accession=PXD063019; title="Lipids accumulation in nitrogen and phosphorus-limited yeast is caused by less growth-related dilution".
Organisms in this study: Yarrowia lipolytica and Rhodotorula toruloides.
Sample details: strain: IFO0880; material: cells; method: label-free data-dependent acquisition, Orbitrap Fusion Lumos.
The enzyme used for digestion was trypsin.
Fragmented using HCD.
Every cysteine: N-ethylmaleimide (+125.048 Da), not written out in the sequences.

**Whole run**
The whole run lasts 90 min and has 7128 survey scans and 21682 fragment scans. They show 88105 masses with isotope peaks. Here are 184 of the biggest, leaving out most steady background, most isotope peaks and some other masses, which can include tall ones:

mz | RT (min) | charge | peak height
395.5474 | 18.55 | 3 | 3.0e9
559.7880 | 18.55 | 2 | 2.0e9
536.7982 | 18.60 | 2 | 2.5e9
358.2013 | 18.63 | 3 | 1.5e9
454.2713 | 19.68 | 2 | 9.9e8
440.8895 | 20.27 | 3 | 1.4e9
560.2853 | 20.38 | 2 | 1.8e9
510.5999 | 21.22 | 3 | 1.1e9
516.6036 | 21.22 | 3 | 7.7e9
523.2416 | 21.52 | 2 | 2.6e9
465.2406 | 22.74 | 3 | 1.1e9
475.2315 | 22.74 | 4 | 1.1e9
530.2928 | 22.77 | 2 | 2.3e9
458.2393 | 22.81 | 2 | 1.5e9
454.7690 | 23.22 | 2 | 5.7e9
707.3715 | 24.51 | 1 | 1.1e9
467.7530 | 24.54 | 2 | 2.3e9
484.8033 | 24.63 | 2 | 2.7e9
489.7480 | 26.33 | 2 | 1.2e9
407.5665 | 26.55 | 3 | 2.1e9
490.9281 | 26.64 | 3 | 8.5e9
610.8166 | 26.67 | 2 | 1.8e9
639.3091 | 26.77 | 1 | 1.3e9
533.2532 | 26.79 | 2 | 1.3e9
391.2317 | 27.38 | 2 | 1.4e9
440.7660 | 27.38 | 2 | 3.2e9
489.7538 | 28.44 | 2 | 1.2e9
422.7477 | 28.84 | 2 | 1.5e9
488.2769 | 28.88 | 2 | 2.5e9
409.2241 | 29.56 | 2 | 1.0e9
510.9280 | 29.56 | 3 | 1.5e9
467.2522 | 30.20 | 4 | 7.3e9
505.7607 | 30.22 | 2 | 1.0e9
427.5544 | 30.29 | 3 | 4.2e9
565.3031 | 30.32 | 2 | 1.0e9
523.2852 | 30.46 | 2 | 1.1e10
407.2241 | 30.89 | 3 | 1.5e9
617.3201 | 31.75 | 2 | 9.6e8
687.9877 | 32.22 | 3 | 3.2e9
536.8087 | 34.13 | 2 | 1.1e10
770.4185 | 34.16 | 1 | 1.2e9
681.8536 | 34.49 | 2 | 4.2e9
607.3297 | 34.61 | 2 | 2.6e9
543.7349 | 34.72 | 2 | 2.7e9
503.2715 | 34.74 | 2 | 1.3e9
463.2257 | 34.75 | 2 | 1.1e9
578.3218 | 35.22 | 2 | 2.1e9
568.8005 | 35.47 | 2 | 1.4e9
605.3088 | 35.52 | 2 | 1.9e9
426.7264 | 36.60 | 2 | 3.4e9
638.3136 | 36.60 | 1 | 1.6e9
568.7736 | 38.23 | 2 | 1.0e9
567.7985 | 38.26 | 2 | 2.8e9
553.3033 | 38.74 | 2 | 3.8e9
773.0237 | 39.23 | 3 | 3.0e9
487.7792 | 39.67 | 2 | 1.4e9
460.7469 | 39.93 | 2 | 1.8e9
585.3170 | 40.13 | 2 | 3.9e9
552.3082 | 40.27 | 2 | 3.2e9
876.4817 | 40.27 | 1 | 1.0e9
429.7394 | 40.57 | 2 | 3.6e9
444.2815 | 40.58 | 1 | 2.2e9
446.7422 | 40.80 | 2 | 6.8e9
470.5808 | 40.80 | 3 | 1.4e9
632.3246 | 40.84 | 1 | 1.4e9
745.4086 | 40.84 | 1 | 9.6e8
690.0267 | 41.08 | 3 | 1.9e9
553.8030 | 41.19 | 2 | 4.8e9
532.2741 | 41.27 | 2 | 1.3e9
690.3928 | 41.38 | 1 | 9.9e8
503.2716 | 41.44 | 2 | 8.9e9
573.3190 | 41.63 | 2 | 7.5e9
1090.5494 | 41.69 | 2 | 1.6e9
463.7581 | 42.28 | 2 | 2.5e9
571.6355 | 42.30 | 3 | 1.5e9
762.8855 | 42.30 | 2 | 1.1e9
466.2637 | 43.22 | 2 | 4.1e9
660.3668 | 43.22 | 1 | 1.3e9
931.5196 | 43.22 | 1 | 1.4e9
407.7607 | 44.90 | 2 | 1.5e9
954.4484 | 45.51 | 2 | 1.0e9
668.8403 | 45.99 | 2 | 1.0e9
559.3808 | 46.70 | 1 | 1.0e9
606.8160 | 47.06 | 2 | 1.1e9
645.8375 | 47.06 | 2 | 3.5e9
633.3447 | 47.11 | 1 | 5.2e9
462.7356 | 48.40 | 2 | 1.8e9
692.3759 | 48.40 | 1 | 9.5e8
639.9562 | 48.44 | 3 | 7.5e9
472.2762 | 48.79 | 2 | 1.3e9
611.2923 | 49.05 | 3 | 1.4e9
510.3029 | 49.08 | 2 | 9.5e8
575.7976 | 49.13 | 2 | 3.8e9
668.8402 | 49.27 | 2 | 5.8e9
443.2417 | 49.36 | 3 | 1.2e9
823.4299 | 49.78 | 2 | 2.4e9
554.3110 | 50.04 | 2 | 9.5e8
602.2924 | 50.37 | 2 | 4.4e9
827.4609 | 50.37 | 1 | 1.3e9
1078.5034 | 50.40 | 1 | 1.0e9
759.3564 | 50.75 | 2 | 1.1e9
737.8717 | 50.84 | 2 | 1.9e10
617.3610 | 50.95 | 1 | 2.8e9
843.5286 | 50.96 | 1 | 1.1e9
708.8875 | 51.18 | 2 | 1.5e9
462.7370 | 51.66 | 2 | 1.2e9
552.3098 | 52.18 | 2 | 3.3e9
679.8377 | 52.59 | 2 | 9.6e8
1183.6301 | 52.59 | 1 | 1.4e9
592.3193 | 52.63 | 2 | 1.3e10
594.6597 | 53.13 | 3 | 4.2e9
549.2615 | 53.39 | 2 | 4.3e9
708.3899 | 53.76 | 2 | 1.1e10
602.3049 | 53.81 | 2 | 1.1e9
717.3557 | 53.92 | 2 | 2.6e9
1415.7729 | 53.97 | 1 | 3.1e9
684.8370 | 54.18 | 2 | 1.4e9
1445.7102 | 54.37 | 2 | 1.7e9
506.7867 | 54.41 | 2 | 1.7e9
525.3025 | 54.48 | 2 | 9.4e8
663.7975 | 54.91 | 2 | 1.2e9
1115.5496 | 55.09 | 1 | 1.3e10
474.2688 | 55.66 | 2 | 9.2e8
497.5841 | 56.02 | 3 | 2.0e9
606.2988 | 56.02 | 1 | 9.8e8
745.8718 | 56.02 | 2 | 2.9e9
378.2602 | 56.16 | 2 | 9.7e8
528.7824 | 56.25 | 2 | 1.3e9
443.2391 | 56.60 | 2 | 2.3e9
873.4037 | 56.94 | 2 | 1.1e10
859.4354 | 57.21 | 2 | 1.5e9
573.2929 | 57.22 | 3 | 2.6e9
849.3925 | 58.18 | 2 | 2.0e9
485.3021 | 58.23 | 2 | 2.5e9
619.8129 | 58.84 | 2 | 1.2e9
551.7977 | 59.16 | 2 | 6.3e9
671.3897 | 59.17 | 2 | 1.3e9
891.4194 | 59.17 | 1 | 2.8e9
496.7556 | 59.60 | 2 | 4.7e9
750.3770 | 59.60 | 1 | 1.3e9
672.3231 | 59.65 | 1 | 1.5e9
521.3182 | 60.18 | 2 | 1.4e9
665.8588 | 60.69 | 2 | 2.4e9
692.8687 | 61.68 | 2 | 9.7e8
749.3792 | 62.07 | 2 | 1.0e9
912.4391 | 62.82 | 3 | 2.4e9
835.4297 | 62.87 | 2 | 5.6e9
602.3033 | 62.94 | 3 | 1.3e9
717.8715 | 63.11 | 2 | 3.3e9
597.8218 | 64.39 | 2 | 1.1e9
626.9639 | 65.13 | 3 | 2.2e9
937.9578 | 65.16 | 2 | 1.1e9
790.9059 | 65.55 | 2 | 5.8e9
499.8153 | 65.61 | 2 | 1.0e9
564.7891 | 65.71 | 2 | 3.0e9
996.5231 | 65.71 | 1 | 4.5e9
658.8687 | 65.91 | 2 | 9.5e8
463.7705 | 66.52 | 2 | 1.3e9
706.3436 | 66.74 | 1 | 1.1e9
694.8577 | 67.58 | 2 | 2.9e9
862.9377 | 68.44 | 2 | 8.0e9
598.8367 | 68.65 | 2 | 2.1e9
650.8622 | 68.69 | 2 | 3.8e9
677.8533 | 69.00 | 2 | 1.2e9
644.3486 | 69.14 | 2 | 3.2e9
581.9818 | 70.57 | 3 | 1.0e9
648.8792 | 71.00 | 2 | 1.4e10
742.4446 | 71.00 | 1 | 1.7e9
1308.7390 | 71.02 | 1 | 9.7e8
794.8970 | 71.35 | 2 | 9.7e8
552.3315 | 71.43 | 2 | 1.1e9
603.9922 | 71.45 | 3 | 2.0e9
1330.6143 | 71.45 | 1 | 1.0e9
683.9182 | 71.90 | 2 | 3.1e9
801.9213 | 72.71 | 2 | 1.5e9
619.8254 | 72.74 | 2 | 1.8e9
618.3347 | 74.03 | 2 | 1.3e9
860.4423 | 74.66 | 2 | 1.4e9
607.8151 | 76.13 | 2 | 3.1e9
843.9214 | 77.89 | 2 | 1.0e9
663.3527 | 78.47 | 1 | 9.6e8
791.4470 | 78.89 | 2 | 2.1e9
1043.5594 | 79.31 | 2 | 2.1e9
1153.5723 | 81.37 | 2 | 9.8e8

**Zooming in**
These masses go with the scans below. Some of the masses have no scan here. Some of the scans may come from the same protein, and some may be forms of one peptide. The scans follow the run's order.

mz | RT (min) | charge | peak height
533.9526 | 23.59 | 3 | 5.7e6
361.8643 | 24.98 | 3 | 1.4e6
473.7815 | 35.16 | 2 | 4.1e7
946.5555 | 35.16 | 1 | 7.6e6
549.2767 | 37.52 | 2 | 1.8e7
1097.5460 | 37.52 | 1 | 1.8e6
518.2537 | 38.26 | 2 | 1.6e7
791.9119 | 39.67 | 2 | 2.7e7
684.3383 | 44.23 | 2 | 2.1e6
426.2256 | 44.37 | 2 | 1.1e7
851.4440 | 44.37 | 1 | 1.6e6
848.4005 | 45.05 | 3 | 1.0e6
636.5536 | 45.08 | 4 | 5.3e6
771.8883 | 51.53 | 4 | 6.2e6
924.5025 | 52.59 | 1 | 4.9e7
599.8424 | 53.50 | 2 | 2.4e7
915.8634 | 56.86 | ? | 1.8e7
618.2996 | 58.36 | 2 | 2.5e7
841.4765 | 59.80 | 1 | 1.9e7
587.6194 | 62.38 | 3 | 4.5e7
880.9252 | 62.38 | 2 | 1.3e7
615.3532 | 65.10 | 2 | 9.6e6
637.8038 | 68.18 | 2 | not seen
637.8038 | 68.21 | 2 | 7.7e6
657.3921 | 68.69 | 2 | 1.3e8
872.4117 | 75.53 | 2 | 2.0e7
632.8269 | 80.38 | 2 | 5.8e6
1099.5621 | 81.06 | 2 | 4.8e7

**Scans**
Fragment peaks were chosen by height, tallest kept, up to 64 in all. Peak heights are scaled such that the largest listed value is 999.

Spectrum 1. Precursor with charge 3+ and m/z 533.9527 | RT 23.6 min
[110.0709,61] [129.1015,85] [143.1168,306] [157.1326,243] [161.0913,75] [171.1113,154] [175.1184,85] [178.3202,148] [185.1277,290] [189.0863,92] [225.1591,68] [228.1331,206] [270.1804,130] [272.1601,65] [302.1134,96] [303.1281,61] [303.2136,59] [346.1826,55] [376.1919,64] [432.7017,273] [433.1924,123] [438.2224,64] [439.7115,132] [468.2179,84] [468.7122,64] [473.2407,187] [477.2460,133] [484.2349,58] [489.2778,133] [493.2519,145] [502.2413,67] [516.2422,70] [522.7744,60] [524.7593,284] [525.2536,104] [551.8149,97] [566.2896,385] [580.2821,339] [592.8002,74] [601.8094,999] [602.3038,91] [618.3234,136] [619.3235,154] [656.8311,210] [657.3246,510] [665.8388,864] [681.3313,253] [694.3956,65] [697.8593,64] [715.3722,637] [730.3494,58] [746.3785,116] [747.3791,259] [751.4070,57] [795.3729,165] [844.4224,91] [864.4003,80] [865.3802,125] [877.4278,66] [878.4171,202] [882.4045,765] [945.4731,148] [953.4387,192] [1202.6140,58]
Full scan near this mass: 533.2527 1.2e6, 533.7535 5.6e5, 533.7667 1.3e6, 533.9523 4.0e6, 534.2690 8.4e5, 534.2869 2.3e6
Peptide: GLVQASVTSSTHERK
Probability: 99%
Assigned peaks: 303.2136 [y2], 844.4224 [y7], 945.4731 [y8], 473.2407 [y8++], 522.7744 [y9++], 566.2896 [y10++], 1202.6140 [y11], 601.8094 [y11++], 665.8388 [y12++], 715.3722 [y13++], 171.1113 [b2], 270.1804 [b3], 129.1015 [y1-H2O], 592.8002 [y11-H2O++], 656.8311 [y12-H2O++], 657.3246 [y12-NH3++], 143.1168 [a2], 161.0913 [int TS-CO], 189.0863 [int TS], 228.1331 [int VQ], 110.0709 [H immonium]
Looks chimeric with: LASNTSFNGR/2 at m/z 533.77, with 175.1184 [y1], 185.1277 [b2], 272.1601 [b3], 346.1826 [y3], 493.2519 [y4], 580.2821 [y5], 681.3313 [y6], 795.3729 [y7], 882.4045 [y8], 953.4387 [y9]

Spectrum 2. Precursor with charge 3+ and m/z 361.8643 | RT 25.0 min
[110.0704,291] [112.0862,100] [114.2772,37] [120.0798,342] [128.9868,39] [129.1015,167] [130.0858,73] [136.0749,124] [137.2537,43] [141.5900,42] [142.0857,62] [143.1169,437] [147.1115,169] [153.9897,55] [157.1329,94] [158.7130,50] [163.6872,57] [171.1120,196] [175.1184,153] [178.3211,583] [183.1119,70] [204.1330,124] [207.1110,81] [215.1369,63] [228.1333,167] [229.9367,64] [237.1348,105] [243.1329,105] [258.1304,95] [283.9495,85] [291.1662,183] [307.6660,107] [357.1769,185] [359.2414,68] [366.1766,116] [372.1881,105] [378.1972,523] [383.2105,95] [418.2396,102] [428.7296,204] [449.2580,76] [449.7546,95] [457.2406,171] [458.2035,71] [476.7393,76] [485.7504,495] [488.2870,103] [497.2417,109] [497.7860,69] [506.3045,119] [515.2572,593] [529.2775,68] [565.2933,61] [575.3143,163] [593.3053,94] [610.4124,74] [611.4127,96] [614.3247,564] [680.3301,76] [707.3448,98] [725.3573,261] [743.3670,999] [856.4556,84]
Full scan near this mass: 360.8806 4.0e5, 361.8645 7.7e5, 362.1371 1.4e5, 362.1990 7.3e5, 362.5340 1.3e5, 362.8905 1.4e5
Peptide: unassigned

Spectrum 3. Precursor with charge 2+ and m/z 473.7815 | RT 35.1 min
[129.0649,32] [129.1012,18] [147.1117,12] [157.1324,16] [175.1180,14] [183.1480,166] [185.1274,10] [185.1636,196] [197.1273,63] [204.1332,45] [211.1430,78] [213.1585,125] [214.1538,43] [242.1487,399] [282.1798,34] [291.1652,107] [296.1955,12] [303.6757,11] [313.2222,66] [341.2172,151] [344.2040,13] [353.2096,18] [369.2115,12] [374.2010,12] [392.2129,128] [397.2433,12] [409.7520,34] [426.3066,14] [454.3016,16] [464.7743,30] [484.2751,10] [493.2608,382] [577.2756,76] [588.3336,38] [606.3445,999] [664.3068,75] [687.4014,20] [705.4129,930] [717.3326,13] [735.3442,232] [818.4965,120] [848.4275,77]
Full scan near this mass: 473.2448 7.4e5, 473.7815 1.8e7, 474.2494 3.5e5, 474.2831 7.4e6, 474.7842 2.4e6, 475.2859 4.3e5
Peptide: GAIVITTSGK
Probability: 99%
Assigned peaks: 147.1117 [y1], 204.1332 [y2], 291.1652 [y3], 392.2129 [y4], 493.2608 [y5], 606.3445 [y6], 303.6757 [y6++], 705.4129 [y7], 353.2096 [y7++], 818.4965 [y8], 409.7520 [y8++], 129.0649 [b2], 242.1487 [b3], 341.2172 [b4], 454.3016 [b5], 129.1012 [y1-H2O], 374.2010 [y4-H2O], 588.3336 [y6-H2O], 687.4014 [y7-H2O], 344.2040 [y7-H2O++], 214.1538 [a3], 313.2222 [a4], 426.3066 [a5], 464.7743 [p-H2O++], 157.1324 [int AI-CO], 185.1274 [int AI], 185.1636 [int IV-CO], 213.1585 [int IV]

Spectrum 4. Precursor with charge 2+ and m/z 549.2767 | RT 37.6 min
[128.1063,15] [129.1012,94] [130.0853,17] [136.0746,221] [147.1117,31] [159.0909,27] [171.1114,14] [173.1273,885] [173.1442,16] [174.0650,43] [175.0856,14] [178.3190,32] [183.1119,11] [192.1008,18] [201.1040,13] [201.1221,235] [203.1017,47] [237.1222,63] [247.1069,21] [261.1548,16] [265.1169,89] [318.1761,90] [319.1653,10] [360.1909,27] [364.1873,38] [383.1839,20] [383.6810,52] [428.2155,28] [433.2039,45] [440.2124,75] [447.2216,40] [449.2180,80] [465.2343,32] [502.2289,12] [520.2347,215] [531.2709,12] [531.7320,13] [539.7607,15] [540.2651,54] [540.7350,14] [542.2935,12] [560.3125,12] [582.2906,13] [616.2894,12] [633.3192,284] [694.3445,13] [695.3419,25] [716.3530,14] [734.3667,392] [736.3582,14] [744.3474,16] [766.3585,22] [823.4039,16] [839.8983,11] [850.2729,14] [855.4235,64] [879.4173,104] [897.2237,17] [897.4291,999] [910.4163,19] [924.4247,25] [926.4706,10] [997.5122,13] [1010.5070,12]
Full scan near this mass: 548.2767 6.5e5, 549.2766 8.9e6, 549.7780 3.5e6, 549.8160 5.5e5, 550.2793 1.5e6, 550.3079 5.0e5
Peptide: SIYTLSDGNK
Probability: 99%
Assigned peaks: 147.1117 [y1], 261.1548 [y2], 318.1761 [y3], 433.2039 [y4], 520.2347 [y5], 633.3192 [y6], 734.3667 [y7], 897.4291 [y8], 449.2180 [y8++], 1010.5070 [y9], 201.1221 [b2], 364.1873 [b3], 465.2343 [b4], 129.1012 [y1-H2O], 130.0853 [y1-NH3], 502.2289 [y5-H2O], 616.2894 [y6-NH3], 716.3530 [y7-H2O], 879.4173 [y8-H2O], 440.2124 [y8-H2O++], 183.1119 [b2-H2O], 447.2216 [b4-H2O], 173.1273 [a2], 540.2651 [p-H2O++], 237.1222 [int YT-CO], 247.1069 [int YT-H2O], 265.1169 [int YT], 136.0746 [Y immonium]

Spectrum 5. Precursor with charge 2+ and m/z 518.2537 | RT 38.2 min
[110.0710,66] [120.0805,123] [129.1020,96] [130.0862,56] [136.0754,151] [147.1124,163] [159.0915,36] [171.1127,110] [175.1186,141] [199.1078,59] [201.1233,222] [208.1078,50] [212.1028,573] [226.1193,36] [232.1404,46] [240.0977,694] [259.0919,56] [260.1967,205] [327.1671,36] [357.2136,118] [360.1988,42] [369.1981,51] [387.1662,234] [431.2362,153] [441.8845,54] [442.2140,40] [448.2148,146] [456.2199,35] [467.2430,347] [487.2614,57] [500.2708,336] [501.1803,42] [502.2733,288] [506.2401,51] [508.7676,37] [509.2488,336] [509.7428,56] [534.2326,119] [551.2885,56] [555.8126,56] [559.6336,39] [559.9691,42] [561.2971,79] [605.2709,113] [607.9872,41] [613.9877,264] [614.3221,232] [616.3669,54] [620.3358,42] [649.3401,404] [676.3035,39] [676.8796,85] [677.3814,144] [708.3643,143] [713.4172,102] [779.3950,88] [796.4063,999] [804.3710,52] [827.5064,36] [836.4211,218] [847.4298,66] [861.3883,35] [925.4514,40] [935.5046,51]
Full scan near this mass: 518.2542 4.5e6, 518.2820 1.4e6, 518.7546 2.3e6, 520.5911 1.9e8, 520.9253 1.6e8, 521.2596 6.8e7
Peptide: QE(-18.01)FFAAQGR
Probability: 70%
Assigned peaks: 175.1186 [y1], 232.1404 [y2], 360.1988 [y3], 431.2362 [y4], 502.2733 [y5], 649.3401 [y6], 796.4063 [y7], 240.0977 [b2], 387.1662 [b3], 534.2326 [b4], 605.2709 [b5], 676.3035 [b6], 804.3710 [b7], 861.3883 [b8], 212.1028 [a2], 506.2401 [a4], 509.2488 [p-H2O++], 509.7428 [p-NH3++], 120.0805 [F immonium]

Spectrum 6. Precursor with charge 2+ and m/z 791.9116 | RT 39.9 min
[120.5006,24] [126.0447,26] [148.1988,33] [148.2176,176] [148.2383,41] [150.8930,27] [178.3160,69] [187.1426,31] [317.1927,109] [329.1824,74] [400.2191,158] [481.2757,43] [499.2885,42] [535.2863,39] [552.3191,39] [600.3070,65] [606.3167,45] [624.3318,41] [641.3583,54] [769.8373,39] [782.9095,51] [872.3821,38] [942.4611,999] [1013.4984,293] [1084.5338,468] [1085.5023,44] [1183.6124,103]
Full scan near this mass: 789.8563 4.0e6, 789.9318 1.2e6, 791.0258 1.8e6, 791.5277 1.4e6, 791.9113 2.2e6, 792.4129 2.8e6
Peptide: TLNAVAAPGSTPADAAR
Probability: 90%
Assigned peaks: 317.1927 [y3], 600.3070 [y6], 942.4611 [y10], 1013.4984 [y11], 1084.5338 [y12], 1183.6124 [y13], 329.1824 [b3], 400.2191 [b4], 499.2885 [b5], 641.3583 [b7], 481.2757 [b5-H2O], 552.3191 [b6-H2O], 624.3318 [b7-NH3], 187.1426 [a2], 782.9095 [p-H2O++]

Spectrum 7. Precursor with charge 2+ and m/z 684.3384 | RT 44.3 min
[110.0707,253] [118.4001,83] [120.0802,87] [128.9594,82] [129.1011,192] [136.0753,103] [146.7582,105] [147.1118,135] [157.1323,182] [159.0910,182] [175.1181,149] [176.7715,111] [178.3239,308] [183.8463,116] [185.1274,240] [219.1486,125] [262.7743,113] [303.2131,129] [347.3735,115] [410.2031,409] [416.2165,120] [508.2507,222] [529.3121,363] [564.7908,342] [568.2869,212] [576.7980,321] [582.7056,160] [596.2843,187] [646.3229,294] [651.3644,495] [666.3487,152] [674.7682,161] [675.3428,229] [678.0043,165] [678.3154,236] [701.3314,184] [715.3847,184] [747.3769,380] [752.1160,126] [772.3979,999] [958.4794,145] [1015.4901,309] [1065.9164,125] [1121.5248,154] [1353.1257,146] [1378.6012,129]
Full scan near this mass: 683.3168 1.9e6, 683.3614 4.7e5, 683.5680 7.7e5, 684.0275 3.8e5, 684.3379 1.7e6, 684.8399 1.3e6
Peptide: (-17.03)-QQLGWGGEPERK
Probability: 99%
Assigned peaks: 147.1118 [y1], 303.2131 [y2], 529.3121 [y4], 715.3847 [y6], 772.3979 [y7], 958.4794 [y8], 1015.4901 [y9], 508.2507 [y9++], 564.7908 [y10++], 410.2031 [b4], 596.2843 [b5], 129.1011 [y1-H2O], 568.2869 [a5], 675.3428 [p-H2O++], 159.0910 [W immonium]

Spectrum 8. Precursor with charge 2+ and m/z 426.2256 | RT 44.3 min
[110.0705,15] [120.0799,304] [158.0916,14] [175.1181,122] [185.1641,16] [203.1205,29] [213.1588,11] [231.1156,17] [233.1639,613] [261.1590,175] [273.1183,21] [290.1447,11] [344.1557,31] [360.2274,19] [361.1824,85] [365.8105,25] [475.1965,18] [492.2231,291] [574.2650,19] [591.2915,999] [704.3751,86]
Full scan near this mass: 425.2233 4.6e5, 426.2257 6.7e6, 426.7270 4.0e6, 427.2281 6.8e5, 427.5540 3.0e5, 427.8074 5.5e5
Peptide: FIVMADR
Probability: 99%
Assigned peaks: 175.1181 [y1], 290.1447 [y2], 361.1824 [y3], 492.2231 [y4], 591.2915 [y5], 704.3751 [y6], 261.1590 [b2], 360.2274 [b3], 158.0916 [y1-NH3], 273.1183 [y2-NH3], 344.1557 [y3-NH3], 475.1965 [y4-NH3], 574.2650 [y5-NH3], 233.1639 [a2], 185.1641 [int IV-CO], 203.1205 [int VM-CO], 213.1588 [int IV], 231.1156 [int VM], 120.0799 [F immonium]

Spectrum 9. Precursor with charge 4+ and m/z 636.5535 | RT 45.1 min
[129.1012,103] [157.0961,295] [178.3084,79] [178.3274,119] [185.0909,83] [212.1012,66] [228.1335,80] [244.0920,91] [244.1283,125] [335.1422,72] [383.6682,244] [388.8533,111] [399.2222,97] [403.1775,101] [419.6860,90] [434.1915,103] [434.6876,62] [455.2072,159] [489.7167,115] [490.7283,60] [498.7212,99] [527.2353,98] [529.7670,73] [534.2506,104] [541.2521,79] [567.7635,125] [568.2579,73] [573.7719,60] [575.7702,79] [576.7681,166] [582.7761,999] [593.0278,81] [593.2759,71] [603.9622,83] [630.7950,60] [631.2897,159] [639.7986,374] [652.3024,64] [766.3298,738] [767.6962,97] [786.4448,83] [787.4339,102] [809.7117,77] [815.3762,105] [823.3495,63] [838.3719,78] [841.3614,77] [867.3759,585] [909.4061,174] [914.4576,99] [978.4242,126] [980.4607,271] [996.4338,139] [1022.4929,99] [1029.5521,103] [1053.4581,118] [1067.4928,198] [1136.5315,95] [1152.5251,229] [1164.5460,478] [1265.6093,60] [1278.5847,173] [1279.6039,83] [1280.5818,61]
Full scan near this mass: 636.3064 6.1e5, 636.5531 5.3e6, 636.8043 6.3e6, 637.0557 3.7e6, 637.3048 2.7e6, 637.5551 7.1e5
Peptide: VGSPERPDENAINPSITPHECR
Probability: 99%
Assigned peaks: 403.1775 [y2], 335.1422 [y4++], 766.3298 [y5], 383.6682 [y5++], 867.3759 [y6], 434.1915 [y6++], 980.4607 [y7], 1067.4928 [y8], 534.2506 [y8++], 1164.5460 [y9], 582.7761 [y9++], 388.8533 [y9+++], 1278.5847 [y10], 639.7986 [y10++], 575.7702 [y19++++], 815.3762 [y21+++], 157.0961 [b2], 244.1283 [b3], 541.2521 [b10++], 1152.5251 [b11], 576.7681 [b11++], 1265.6093 [b12], 573.7719 [y9-H2O++], 630.7950 [y10-H2O++], 631.2897 [y10-NH3++], 567.7635 [b11-H2O++], 568.2579 [b11-NH3++], 129.1012 [a2], 185.0909 [int SP], 212.1012 [int NP], 228.1335 [int IN], 244.0920 [int EN], 399.2222 [int PSIT]

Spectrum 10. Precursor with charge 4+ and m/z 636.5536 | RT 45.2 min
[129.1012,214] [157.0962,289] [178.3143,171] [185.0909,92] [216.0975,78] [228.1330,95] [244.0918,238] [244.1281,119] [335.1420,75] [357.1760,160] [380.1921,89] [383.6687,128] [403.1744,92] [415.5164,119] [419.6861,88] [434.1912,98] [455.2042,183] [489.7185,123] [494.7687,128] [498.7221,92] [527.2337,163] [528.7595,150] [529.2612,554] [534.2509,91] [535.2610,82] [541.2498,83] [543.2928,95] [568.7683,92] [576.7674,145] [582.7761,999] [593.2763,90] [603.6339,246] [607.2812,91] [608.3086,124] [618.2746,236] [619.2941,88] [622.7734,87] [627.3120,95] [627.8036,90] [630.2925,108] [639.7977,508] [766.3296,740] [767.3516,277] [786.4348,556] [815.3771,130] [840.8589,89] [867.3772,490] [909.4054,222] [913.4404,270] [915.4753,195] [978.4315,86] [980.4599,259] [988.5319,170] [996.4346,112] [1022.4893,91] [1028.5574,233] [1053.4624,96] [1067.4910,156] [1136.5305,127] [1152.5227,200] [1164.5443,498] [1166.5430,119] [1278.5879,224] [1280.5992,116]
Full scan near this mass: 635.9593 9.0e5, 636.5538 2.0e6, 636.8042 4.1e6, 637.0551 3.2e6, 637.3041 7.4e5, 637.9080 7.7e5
Same precursor as scan 9 and at about the same time. The peaks in common include scan 9's y7, y8, y8++, y9, y9++, y10, y10++ and y21+++.
Peptide: VGSPERPDENAINPSITPHECR
Probability: 99%
Assigned peaks: 403.1744 [y2], 335.1420 [y4++], 766.3296 [y5], 383.6687 [y5++], 867.3772 [y6], 434.1912 [y6++], 980.4599 [y7], 1067.4910 [y8], 534.2509 [y8++], 1164.5443 [y9], 582.7761 [y9++], 1278.5879 [y10], 639.7977 [y10++], 815.3771 [y21+++], 157.0962 [b2], 244.1281 [b3], 541.2498 [b10++], 1152.5227 [b11], 576.7674 [b11++], 608.3086 [b6-H2O], 129.1012 [a2], 185.0909 [int SP], 216.0975 [int EN-CO], 228.1330 [int IN], 244.0918 [int EN]

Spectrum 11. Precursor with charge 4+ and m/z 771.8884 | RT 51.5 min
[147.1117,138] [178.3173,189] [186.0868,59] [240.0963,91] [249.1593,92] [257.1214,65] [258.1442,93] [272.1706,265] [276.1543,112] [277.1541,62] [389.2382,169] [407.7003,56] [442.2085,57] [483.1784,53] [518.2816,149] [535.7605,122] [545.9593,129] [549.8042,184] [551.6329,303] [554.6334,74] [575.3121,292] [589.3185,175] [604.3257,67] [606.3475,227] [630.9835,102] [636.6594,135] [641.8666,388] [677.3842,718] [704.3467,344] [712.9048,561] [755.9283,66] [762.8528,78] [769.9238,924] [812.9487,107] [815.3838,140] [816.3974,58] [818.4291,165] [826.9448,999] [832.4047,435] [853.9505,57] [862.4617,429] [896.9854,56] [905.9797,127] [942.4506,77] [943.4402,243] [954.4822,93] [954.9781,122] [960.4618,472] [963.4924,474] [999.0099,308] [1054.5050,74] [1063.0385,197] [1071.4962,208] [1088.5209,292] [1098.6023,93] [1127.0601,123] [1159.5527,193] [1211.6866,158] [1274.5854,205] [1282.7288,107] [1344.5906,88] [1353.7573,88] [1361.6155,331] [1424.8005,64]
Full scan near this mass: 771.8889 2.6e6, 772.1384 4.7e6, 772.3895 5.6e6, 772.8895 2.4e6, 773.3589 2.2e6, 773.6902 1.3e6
Peptide: LYSLHSARVAIAAANNASDAQQQDAELEK
Probability: 99%
Assigned peaks: 147.1117 [y1], 276.1543 [y2], 389.2382 [y3], 518.2816 [y4], 589.3185 [y5], 704.3467 [y6], 832.4047 [y7], 960.4618 [y8], 1088.5209 [y9], 1159.5527 [y10], 1274.5854 [y11], 1361.6155 [y12], 277.1541 [b2], 1098.6023 [b10], 549.8042 [b10++], 1211.6866 [b11], 606.3475 [b11++], 1282.7288 [b12], 641.8666 [b12++], 1353.7573 [b13], 677.3842 [b13++], 1424.8005 [b14], 712.9048 [b14++], 769.9238 [b15++], 826.9448 [b16++], 551.6329 [b16+++], 862.4617 [b17++], 575.3121 [b17+++], 905.9797 [b18++], 604.3257 [b18+++], 963.4924 [b19++], 999.0099 [b20++], 1063.0385 [b21++], 1127.0601 [b22++], 258.1442 [y2-H2O], 815.3838 [y7-NH3], 407.7003 [y7-H2O++], 942.4506 [y8-H2O], 943.4402 [y8-NH3], 1071.4962 [y9-NH3], 535.7605 [y9-H2O++], 1344.5906 [y12-NH3], 818.4291 [b16-NH3++], 853.9505 [b17-NH3++], 954.4822 [b19-H2O++], 954.9781 [b19-NH3++], 249.1593 [a2], 186.0868 [int AN], 257.1214 [int QQ]

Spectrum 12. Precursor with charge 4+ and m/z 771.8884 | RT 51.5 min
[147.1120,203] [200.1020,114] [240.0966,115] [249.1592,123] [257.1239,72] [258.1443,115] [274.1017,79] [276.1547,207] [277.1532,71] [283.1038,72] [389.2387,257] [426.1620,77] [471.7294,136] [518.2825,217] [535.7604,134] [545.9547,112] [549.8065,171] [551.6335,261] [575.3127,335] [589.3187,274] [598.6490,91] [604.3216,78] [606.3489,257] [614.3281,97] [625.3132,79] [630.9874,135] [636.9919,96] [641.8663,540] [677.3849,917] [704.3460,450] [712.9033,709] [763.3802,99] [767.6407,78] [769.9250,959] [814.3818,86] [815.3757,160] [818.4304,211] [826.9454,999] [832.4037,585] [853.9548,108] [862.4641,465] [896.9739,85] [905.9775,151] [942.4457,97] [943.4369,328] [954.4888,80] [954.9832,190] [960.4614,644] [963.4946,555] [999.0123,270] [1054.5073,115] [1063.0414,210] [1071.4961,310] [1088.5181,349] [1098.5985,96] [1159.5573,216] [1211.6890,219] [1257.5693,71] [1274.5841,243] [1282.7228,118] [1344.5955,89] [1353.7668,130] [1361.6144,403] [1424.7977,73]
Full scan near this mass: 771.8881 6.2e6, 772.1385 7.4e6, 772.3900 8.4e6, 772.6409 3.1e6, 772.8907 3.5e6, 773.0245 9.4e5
Same precursor as scan 11 and at about the same time. The peaks in common include scan 11's y5, y6, y7, y8, y9, y10, y11 and y12.
Peptide: LYSLHSARVAIAAANNASDAQQQDAELEK
Probability: 99%
Assigned peaks: 147.1120 [y1], 276.1547 [y2], 389.2387 [y3], 518.2825 [y4], 589.3187 [y5], 704.3460 [y6], 832.4037 [y7], 960.4614 [y8], 1088.5181 [y9], 1159.5573 [y10], 1274.5841 [y11], 1361.6144 [y12], 277.1532 [b2], 614.3281 [b5], 1098.5985 [b10], 549.8065 [b10++], 1211.6890 [b11], 606.3489 [b11++], 1282.7228 [b12], 641.8663 [b12++], 1353.7668 [b13], 677.3849 [b13++], 1424.7977 [b14], 712.9033 [b14++], 769.9250 [b15++], 826.9454 [b16++], 551.6335 [b16+++], 862.4641 [b17++], 575.3127 [b17+++], 905.9775 [b18++], 604.3216 [b18+++], 963.4946 [b19++], 999.0123 [b20++], 1063.0414 [b21++], 258.1443 [y2-H2O], 815.3757 [y7-NH3], 942.4457 [y8-H2O], 943.4369 [y8-NH3], 471.7294 [y8-H2O++], 1071.4961 [y9-NH3], 535.7604 [y9-H2O++], 1344.5955 [y12-NH3], 818.4304 [b16-NH3++], 853.9548 [b17-NH3++], 896.9739 [b18-H2O++], 954.4888 [b19-H2O++], 954.9832 [b19-NH3++], 249.1592 [a2], 200.1020 [int AQ], 257.1239 [int QQ], 274.1017 [int ASD]

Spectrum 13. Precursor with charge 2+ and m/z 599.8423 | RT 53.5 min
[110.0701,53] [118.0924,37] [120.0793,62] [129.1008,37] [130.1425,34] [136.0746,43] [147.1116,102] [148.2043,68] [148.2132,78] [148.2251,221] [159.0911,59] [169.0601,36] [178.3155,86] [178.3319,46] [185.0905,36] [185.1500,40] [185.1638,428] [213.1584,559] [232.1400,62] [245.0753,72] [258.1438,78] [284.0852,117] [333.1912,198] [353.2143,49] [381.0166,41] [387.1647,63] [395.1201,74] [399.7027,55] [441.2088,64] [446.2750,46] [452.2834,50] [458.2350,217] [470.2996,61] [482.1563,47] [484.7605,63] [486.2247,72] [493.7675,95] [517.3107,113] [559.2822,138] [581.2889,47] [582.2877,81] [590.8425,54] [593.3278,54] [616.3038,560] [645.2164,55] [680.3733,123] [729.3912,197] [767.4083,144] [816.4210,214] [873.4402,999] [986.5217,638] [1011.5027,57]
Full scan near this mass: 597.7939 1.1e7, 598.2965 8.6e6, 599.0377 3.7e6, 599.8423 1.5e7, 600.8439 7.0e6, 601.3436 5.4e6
Peptide: VLIGSLGTPEGR
Probability: 99%
Assigned peaks: 232.1400 [y2], 458.2350 [y4], 559.2822 [y5], 616.3038 [y6], 729.3912 [y7], 816.4210 [y8], 873.4402 [y9], 986.5217 [y10], 493.7675 [y10++], 213.1584 [b2], 470.2996 [b5], 441.2088 [y4-NH3], 399.7027 [y8-H2O++], 484.7605 [y10-H2O++], 452.2834 [b5-H2O], 185.1638 [a2], 590.8425 [p-H2O++], 258.1438 [int IGS]
Looks chimeric with: EGDESYALWK/2 at m/z 599.27, with 147.1116 [y1], 333.1912 [y2], 446.2750 [y3], 517.3107 [y4], 680.3733 [y5], 767.4083 [y6]

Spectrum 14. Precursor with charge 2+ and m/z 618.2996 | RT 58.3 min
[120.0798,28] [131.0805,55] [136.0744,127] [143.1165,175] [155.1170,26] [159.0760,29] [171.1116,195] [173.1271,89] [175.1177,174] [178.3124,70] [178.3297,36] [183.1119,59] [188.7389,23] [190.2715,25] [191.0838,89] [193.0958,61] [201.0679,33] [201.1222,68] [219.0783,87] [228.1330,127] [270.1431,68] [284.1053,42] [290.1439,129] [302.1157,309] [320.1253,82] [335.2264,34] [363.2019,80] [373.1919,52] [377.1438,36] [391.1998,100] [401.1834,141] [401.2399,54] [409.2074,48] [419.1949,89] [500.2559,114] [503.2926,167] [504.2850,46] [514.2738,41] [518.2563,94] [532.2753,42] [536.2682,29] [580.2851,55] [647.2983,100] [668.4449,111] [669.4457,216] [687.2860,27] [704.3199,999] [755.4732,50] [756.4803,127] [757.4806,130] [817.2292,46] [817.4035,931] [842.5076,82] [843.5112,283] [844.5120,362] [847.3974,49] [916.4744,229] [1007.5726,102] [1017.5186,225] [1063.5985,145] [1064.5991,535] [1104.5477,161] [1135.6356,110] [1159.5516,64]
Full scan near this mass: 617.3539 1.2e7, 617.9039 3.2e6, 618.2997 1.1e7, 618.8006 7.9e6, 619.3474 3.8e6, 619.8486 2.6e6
Peptide: MSTVLGELDDR
Probability: 99%
Assigned peaks: 175.1177 [y1], 290.1439 [y2], 518.2563 [y4], 647.2983 [y5], 704.3199 [y6], 817.4035 [y7], 409.2074 [y7++], 916.4744 [y8], 1017.5186 [y9], 1104.5477 [y10], 219.0783 [b2], 320.1253 [b3], 419.1949 [b4], 532.2753 [b5], 687.2860 [y6-NH3], 201.0679 [b2-H2O], 302.1157 [b3-H2O], 401.1834 [b4-H2O], 514.2738 [b5-H2O], 191.0838 [a2], 504.2850 [a5], 173.1271 [int TV-CO], 183.1119 [int TV-H2O], 201.1222 [int TV], 401.2399 [int STVL]
Looks chimeric with: VAGYSSPIVALR/2 at m/z 616.85, with 171.1116 [b2], 228.1330 [b3], 391.1998 [b4], 668.4449 [y6], 755.4732 [y7], 842.5076 [y8]

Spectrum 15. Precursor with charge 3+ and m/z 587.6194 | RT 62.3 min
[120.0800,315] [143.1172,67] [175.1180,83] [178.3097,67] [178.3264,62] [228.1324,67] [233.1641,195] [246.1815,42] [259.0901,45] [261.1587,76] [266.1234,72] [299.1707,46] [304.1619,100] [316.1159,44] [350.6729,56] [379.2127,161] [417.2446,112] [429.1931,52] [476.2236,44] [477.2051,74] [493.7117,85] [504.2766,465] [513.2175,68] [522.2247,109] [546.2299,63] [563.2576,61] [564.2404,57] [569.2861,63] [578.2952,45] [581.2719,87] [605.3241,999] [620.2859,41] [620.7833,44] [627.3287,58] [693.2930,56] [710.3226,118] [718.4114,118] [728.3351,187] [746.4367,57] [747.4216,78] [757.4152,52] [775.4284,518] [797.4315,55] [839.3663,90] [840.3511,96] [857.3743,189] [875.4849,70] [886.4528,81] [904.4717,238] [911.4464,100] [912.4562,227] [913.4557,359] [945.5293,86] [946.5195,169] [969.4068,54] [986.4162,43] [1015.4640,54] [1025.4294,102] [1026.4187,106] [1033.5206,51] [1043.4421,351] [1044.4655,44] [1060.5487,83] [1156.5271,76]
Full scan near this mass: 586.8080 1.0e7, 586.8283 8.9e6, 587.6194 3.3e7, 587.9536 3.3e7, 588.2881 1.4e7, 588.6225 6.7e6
Peptide: QHLDSFEEGLTSLER
Probability: 99%
Assigned peaks: 175.1180 [y1], 304.1619 [y2], 417.2446 [y3], 504.2766 [y4], 605.3241 [y5], 718.4114 [y6], 775.4284 [y7], 904.4717 [y8], 1033.5206 [y9], 266.1234 [b2], 379.2127 [b3], 581.2719 [b5], 728.3351 [b6], 857.3743 [b7], 429.1931 [b7++], 986.4162 [b8], 493.7117 [b8++], 1043.4421 [b9], 522.2247 [b9++], 1156.5271 [b10], 757.4152 [y7-H2O], 886.4528 [y8-H2O], 476.2236 [b4-H2O], 477.2051 [b4-NH3], 563.2576 [b5-H2O], 564.2404 [b5-NH3], 710.3226 [b6-H2O], 839.3663 [b7-H2O], 840.3511 [b7-NH3], 969.4068 [b8-NH3], 1025.4294 [b9-H2O], 1026.4187 [b9-NH3], 513.2175 [b9-H2O++], 620.2859 [b11-H2O++], 620.7833 [b11-NH3++], 259.0901 [int EE], 316.1159 [int EEG], 120.0800 [F immonium]

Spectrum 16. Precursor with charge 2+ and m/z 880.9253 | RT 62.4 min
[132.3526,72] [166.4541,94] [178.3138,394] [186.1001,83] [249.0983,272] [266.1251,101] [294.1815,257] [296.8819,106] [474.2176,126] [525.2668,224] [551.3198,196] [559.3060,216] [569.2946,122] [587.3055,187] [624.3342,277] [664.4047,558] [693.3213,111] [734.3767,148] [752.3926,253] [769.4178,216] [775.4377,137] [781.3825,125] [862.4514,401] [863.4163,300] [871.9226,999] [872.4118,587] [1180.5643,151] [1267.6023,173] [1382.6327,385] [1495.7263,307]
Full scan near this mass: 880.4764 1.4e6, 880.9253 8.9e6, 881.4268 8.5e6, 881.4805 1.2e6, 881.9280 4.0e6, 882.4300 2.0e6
Peptide: QHLDSFEEGLTSLER
Probability: 90%
Assigned peaks: 775.4377 [y7], 1180.5643 [y10], 1267.6023 [y11], 1382.6327 [y12], 1495.7263 [y13], 266.1251 [b2], 587.3055 [y5-H2O], 249.0983 [b2-NH3], 871.9226 [p-H2O++], 872.4118 [p-NH3++]

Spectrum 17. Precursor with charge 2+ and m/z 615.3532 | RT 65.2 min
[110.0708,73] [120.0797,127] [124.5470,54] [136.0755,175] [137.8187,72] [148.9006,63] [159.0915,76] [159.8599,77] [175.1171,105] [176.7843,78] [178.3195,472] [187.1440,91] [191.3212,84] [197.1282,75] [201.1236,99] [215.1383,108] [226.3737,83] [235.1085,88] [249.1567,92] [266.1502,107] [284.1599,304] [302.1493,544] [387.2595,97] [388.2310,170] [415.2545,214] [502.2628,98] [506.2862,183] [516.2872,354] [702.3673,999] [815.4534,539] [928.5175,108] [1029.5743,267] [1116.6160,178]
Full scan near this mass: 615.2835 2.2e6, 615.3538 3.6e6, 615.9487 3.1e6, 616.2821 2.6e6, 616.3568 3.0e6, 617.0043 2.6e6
Peptide: ISTLLWQAAAR
Probability: 99%
Assigned peaks: 175.1171 [y1], 388.2310 [y4], 516.2872 [y5], 702.3673 [y6], 815.4534 [y7], 1029.5743 [y9], 1116.6160 [y10], 201.1236 [b2], 415.2545 [b4], 506.2862 [y9-H2O++], 284.1599 [b3-H2O], 387.2595 [a4], 187.1440 [int TL-CO], 197.1282 [int TL-H2O], 215.1383 [int TL], 159.0915 [W immonium]

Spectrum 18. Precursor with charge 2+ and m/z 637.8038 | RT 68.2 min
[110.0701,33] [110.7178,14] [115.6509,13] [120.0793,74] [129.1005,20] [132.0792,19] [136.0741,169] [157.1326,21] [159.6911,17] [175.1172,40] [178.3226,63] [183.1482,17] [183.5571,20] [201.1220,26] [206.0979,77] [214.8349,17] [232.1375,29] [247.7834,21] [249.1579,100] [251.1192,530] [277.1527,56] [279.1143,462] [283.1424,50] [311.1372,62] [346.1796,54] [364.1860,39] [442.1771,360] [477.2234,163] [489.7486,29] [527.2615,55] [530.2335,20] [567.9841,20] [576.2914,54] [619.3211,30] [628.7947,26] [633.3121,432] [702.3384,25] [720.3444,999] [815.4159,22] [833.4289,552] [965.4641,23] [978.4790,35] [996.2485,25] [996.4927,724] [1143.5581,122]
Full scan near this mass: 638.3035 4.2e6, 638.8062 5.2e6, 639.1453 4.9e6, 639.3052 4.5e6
Peptide: MFYLSGVMNGR
Probability: 99%
Assigned peaks: 175.1172 [y1], 232.1375 [y2], 346.1796 [y3], 477.2234 [y4], 576.2914 [y5], 633.3121 [y6], 720.3444 [y7], 833.4289 [y8], 996.4927 [y9], 1143.5581 [y10], 279.1143 [b2], 442.1771 [b3], 702.3384 [y7-H2O], 815.4159 [y8-H2O], 978.4790 [y9-H2O], 489.7486 [y9-H2O++], 251.1192 [a2], 628.7947 [p-H2O++], 201.1220 [int LS], 249.1579 [int YL-CO], 277.1527 [int YL], 283.1424 [int FY-CO], 311.1372 [int FY], 364.1860 [int YLS], 120.0793 [F immonium], 136.0741 [Y immonium]

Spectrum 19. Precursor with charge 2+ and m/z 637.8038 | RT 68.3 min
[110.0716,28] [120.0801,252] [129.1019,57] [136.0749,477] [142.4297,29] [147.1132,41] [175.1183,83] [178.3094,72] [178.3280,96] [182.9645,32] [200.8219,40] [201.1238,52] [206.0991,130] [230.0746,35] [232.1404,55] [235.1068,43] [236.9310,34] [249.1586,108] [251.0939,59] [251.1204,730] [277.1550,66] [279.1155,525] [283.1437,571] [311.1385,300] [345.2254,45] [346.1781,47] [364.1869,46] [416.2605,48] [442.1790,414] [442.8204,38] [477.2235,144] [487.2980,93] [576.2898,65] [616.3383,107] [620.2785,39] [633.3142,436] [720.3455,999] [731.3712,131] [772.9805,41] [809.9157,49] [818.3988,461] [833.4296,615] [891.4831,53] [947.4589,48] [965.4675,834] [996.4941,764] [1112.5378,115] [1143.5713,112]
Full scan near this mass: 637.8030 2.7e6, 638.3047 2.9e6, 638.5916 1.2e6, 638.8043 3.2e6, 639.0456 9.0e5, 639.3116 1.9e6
The same precursor as scan 18 and at about the same time. Recurring here: that scan's y2, y4, y5, y6, y7, y8, y9 and y10.
Peptide: MFYLSGVMNGR
Probability: 99%
Assigned peaks: 175.1183 [y1], 232.1404 [y2], 477.2235 [y4], 576.2898 [y5], 633.3142 [y6], 720.3455 [y7], 833.4296 [y8], 996.4941 [y9], 1143.5713 [y10], 279.1155 [b2], 442.1790 [b3], 251.1204 [a2], 201.1238 [int LS], 249.1586 [int YL-CO], 277.1550 [int YL], 283.1437 [int FY-CO], 311.1385 [int FY], 346.1781 [int YLS-H2O], 364.1869 [int YLS], 120.0801 [F immonium], 136.0749 [Y immonium]

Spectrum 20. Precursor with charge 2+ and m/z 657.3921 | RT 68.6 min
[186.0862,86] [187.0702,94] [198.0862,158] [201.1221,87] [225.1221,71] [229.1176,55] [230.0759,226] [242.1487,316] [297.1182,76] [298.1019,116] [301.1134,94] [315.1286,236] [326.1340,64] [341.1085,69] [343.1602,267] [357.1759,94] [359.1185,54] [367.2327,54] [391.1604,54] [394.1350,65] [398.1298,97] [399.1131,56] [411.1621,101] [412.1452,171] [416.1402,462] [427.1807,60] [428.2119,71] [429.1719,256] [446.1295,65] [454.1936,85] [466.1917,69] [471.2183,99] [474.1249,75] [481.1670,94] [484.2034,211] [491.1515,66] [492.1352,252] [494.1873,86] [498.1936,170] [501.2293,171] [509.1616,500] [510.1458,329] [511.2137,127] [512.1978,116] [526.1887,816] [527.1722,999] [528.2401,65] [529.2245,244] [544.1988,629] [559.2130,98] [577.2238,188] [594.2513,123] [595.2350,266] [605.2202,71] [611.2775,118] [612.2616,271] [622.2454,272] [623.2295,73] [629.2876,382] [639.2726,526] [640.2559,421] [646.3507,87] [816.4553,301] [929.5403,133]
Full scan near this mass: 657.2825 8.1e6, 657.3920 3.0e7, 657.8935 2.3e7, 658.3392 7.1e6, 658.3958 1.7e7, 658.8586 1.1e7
Peptide: LASLIGLSSVPTR
Probability: 90%
Assigned peaks: 646.3507 [y6], 816.4553 [y8], 929.5403 [y9], 367.2327 [b4-H2O]

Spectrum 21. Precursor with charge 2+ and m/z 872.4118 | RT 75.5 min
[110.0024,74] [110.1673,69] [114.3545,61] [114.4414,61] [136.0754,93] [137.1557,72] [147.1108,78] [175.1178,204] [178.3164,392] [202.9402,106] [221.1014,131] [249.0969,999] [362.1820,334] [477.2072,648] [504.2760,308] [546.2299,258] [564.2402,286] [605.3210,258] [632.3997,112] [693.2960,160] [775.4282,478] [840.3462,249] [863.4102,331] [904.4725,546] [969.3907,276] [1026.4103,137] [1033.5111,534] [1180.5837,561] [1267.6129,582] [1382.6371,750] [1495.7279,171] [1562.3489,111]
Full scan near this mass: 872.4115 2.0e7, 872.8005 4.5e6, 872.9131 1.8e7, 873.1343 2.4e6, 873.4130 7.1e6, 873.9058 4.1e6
Against scan 16, the neutral mass is about 17.03 Da lighter. Recurring here: scan 16's y7, y10, y11, y12 and y13. Shifted by that mass: scan 16's b2 to 249.0969.
Peptide: (-17.03)-QHLDSFEEGLTSLER
Probability: 99%
Assigned peaks: 175.1178 [y1], 504.2760 [y4], 605.3210 [y5], 775.4282 [y7], 904.4725 [y8], 1033.5111 [y9], 1180.5837 [y10], 1267.6129 [y11], 1382.6371 [y12], 1495.7279 [y13], 249.0969 [b2], 362.1820 [b3], 477.2072 [b4], 564.2402 [b5], 840.3462 [b7], 969.3907 [b8], 1026.4103 [b9], 546.2299 [b5-H2O], 693.2960 [b6-H2O], 221.1014 [a2], 863.4102 [p-H2O++]

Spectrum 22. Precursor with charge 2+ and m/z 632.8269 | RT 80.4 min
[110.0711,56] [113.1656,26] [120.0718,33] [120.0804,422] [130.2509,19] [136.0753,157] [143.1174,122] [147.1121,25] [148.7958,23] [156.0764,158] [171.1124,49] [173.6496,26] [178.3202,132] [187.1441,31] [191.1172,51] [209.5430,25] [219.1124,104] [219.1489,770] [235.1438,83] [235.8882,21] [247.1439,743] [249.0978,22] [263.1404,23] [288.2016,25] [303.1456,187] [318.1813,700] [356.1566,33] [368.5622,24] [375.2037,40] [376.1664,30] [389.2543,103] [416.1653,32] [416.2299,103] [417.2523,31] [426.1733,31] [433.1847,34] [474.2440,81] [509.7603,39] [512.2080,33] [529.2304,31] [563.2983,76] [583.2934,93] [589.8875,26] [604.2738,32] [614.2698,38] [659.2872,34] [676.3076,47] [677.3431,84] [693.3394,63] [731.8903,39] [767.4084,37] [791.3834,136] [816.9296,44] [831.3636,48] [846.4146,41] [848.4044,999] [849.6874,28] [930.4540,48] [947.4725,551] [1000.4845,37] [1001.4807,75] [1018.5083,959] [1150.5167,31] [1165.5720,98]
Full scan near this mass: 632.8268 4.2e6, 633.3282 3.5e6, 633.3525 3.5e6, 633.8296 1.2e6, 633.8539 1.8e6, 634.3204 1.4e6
Peptide: VFAVGNNFLFH
Probability: 99%
Assigned peaks: 156.0764 [y1], 303.1456 [y2], 416.2299 [y3], 563.2983 [y4], 677.3431 [y5], 791.3834 [y6], 848.4044 [y7], 947.4725 [y8], 474.2440 [y8++], 1018.5083 [y9], 509.7603 [y9++], 1165.5720 [y10], 583.2934 [y10++], 247.1439 [b2], 318.1813 [b3], 417.2523 [b4], 930.4540 [y8-NH3], 1001.4807 [y9-NH3], 219.1489 [a2], 389.2543 [a4], 143.1174 [int AV-CO], 171.1124 [int AV], 191.1172 [int FA-CO], 219.1124 [int FA], 375.2037 [int NFL], 433.1847 [int GNNF], 110.0711 [H immonium], 120.0804 [F immonium]

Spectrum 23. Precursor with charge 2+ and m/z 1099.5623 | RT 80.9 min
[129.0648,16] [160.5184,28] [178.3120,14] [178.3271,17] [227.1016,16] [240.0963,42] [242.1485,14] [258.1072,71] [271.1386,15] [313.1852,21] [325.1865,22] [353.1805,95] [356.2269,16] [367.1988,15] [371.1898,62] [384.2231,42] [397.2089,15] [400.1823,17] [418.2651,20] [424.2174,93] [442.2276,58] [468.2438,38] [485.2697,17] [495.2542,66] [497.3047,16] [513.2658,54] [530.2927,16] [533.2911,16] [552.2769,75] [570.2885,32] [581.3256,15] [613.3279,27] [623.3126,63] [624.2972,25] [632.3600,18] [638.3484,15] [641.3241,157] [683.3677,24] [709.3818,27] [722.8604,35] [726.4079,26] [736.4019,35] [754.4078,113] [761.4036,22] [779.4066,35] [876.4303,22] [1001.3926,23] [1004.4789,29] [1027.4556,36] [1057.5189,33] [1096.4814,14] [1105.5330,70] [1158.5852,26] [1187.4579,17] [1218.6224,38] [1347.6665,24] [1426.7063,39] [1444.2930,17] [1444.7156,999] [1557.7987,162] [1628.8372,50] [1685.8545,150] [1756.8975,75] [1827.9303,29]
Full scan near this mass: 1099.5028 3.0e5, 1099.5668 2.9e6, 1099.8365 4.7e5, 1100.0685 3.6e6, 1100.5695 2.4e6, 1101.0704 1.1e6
Peptide: EQLAAGALPELTQDEVDSLAK
Probability: 99%
Assigned peaks: 418.2651 [y4], 533.2911 [y5], 632.3600 [y6], 761.4036 [y7], 876.4303 [y8], 1004.4789 [y9], 1105.5330 [y10], 1218.6224 [y11], 1347.6665 [y12], 1444.7156 [y13], 722.8604 [y13++], 1557.7987 [y14], 779.4066 [y14++], 1628.8372 [y15], 1685.8545 [y16], 1756.8975 [y17], 1827.9303 [y18], 258.1072 [b2], 371.1898 [b3], 442.2276 [b4], 513.2658 [b5], 570.2885 [b6], 641.3241 [b7], 754.4078 [b8], 1426.7063 [y13-H2O], 240.0963 [b2-H2O], 353.1805 [b3-H2O], 424.2174 [b4-H2O], 495.2542 [b5-H2O], 552.2769 [b6-H2O], 623.3126 [b7-H2O], 624.2972 [b7-NH3], 736.4019 [b8-H2O], 485.2697 [a5], 613.3279 [a7], 726.4079 [a8], 129.0648 [int AG], 227.1016 [int PE], 242.1485 [int QL], 271.1386 [int AAGA], 313.1852 [int QLA], 384.2231 [int QLAA]

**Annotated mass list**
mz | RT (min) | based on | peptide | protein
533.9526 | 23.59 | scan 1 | GLVQASVTSSTHERK | DNA-directed RNA polymerase subunit beta (A0A511KMB6)
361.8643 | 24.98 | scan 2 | unknown | -
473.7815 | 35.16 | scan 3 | GAIVITTSGK | BY PROTMAP: gi|472587808|gb|EMS25304.1| indole-3-acetaldehyde reductase (NADPH) [Rhodosporidium toruloides NP11] gi|647398869|emb|CDR43119.1| RHTO0S07e08504g1_1 [Rhodosporidium toruloides] (A0A0K3CGF4)
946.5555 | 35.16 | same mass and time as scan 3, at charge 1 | GAIVITTSGK | BY PROTMAP: gi|472587808|gb|EMS25304.1| indole-3-acetaldehyde reductase (NADPH) [Rhodosporidium toruloides NP11] gi|647398869|emb|CDR43119.1| RHTO0S07e08504g1_1 [Rhodosporidium toruloides] (A0A0K3CGF4)
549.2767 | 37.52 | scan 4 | SIYTLSDGNK | BY PROTMAP: gi|472587808|gb|EMS25304.1| indole-3-acetaldehyde reductase (NADPH) [Rhodosporidium toruloides NP11] gi|647398869|emb|CDR43119.1| RHTO0S07e08504g1_1 [Rhodosporidium toruloides] (A0A0K3CGF4)
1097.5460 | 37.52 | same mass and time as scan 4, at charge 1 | SIYTLSDGNK | BY PROTMAP: gi|472587808|gb|EMS25304.1| indole-3-acetaldehyde reductase (NADPH) [Rhodosporidium toruloides NP11] gi|647398869|emb|CDR43119.1| RHTO0S07e08504g1_1 [Rhodosporidium toruloides] (A0A0K3CGF4)
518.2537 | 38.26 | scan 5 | QE(-18.01)FFAAQGR (uncertain) | TIF32, if the peptide is right
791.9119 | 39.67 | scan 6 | TLNAVAAPGSTPADAAR | a variant or close relative of TIF32
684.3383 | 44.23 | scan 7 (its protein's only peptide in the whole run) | (-17.03)-QQLGWGGEPERK | BY PROTMAP: gi|342319034|gb|EGU10986.1| Vacuolar protein sorting-associated protein 45 [Rhodotorula glutinis ATCC 204091] (A0A0K3CPN8) (rests on one peptide)
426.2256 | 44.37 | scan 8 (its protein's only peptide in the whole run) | FIVMADR | SWR1-complex protein 4 (A0A0K3CK87) (rests on one peptide)
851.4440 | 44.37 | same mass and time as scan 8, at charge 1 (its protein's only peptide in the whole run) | FIVMADR | SWR1-complex protein 4 (A0A0K3CK87) (rests on one peptide)
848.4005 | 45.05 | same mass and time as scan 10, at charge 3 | VGSPERPDENAINPSITPHECR | DNA-directed RNA polymerase subunit beta (A0A511KMB6)
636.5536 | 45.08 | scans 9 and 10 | VGSPERPDENAINPSITPHECR | DNA-directed RNA polymerase subunit beta (A0A511KMB6)
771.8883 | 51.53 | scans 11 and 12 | LYSLHSARVAIAAANNASDAQQQDAELEK | TIF32
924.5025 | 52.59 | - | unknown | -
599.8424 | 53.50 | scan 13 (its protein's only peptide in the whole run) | VLIGSLGTPEGR | UDP-glucose 6-dehydrogenase (A0A061BIQ6) (rests on one peptide)
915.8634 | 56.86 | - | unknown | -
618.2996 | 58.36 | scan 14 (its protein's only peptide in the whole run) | MSTVLGELDDR | Exocyst complex protein EXO70 (A0A0K3CBH8) (rests on one peptide)
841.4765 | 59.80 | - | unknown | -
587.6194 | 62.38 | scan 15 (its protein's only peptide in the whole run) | QHLDSFEEGLTSLER | Sorting nexin-4 (A0A0K3C777) (rests on one peptide)
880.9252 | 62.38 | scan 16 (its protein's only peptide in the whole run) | QHLDSFEEGLTSLER | Sorting nexin-4 (A0A0K3C777) (rests on one peptide)
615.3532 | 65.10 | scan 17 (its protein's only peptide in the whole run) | ISTLLWQAAAR | RHTO0S13e03730g1_1 (A0A061BAG9) (rests on one peptide)
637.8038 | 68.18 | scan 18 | MFYLSGVMNGR | TIF32
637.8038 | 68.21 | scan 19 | MFYLSGVMNGR | TIF32
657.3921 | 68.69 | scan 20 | LASLIGLSSVPTR | TIF32
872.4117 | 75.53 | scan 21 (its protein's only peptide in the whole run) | (-17.03)-QHLDSFEEGLTSLER | Sorting nexin-4 (A0A0K3C777) (rests on one peptide)
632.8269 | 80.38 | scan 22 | VFAVGNNFLFH | TIF32
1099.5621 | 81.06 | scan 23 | EQLAAGALPELTQDEVDSLAK | BY PROTMAP: gi|472587808|gb|EMS25304.1| indole-3-acetaldehyde reductase (NADPH) [Rhodosporidium toruloides NP11] gi|647398869|emb|CDR43119.1| RHTO0S07e08504g1_1 [Rhodosporidium toruloides] (A0A0K3CGF4)

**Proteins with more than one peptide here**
- Scans 1, 9 and 10: 2 peptides of DNA-directed RNA polymerase subunit beta (Rt10032_c15g5549, A0A511KMB6). These scans cover residues 232-253 and 348-362 of its 1312 residues.
- Scans 3, 4 and 23: 3 peptides of BY PROTMAP: gi|472587808|gb|EMS25304.1| indole-3-acetaldehyde reductase (NADPH) [Rhodosporidium toruloides NP11] gi|647398869|emb|CDR43119.1| RHTO0S07e08504g1_1 [Rhodosporidium toruloides] (FGENESH: predicted gene_7.284, A0A0K3CGF4). These scans cover residues 5-14, 245-254 and 260-280 of its 300 residues.
- Scans 6, 11, 12, 18, 19, 20 and 22: 5 peptides of Eukaryotic translation initiation factor 3 subunit A (TIF32, A0A511K8Y7) or of its close relatives. Scan 5 may belong here too.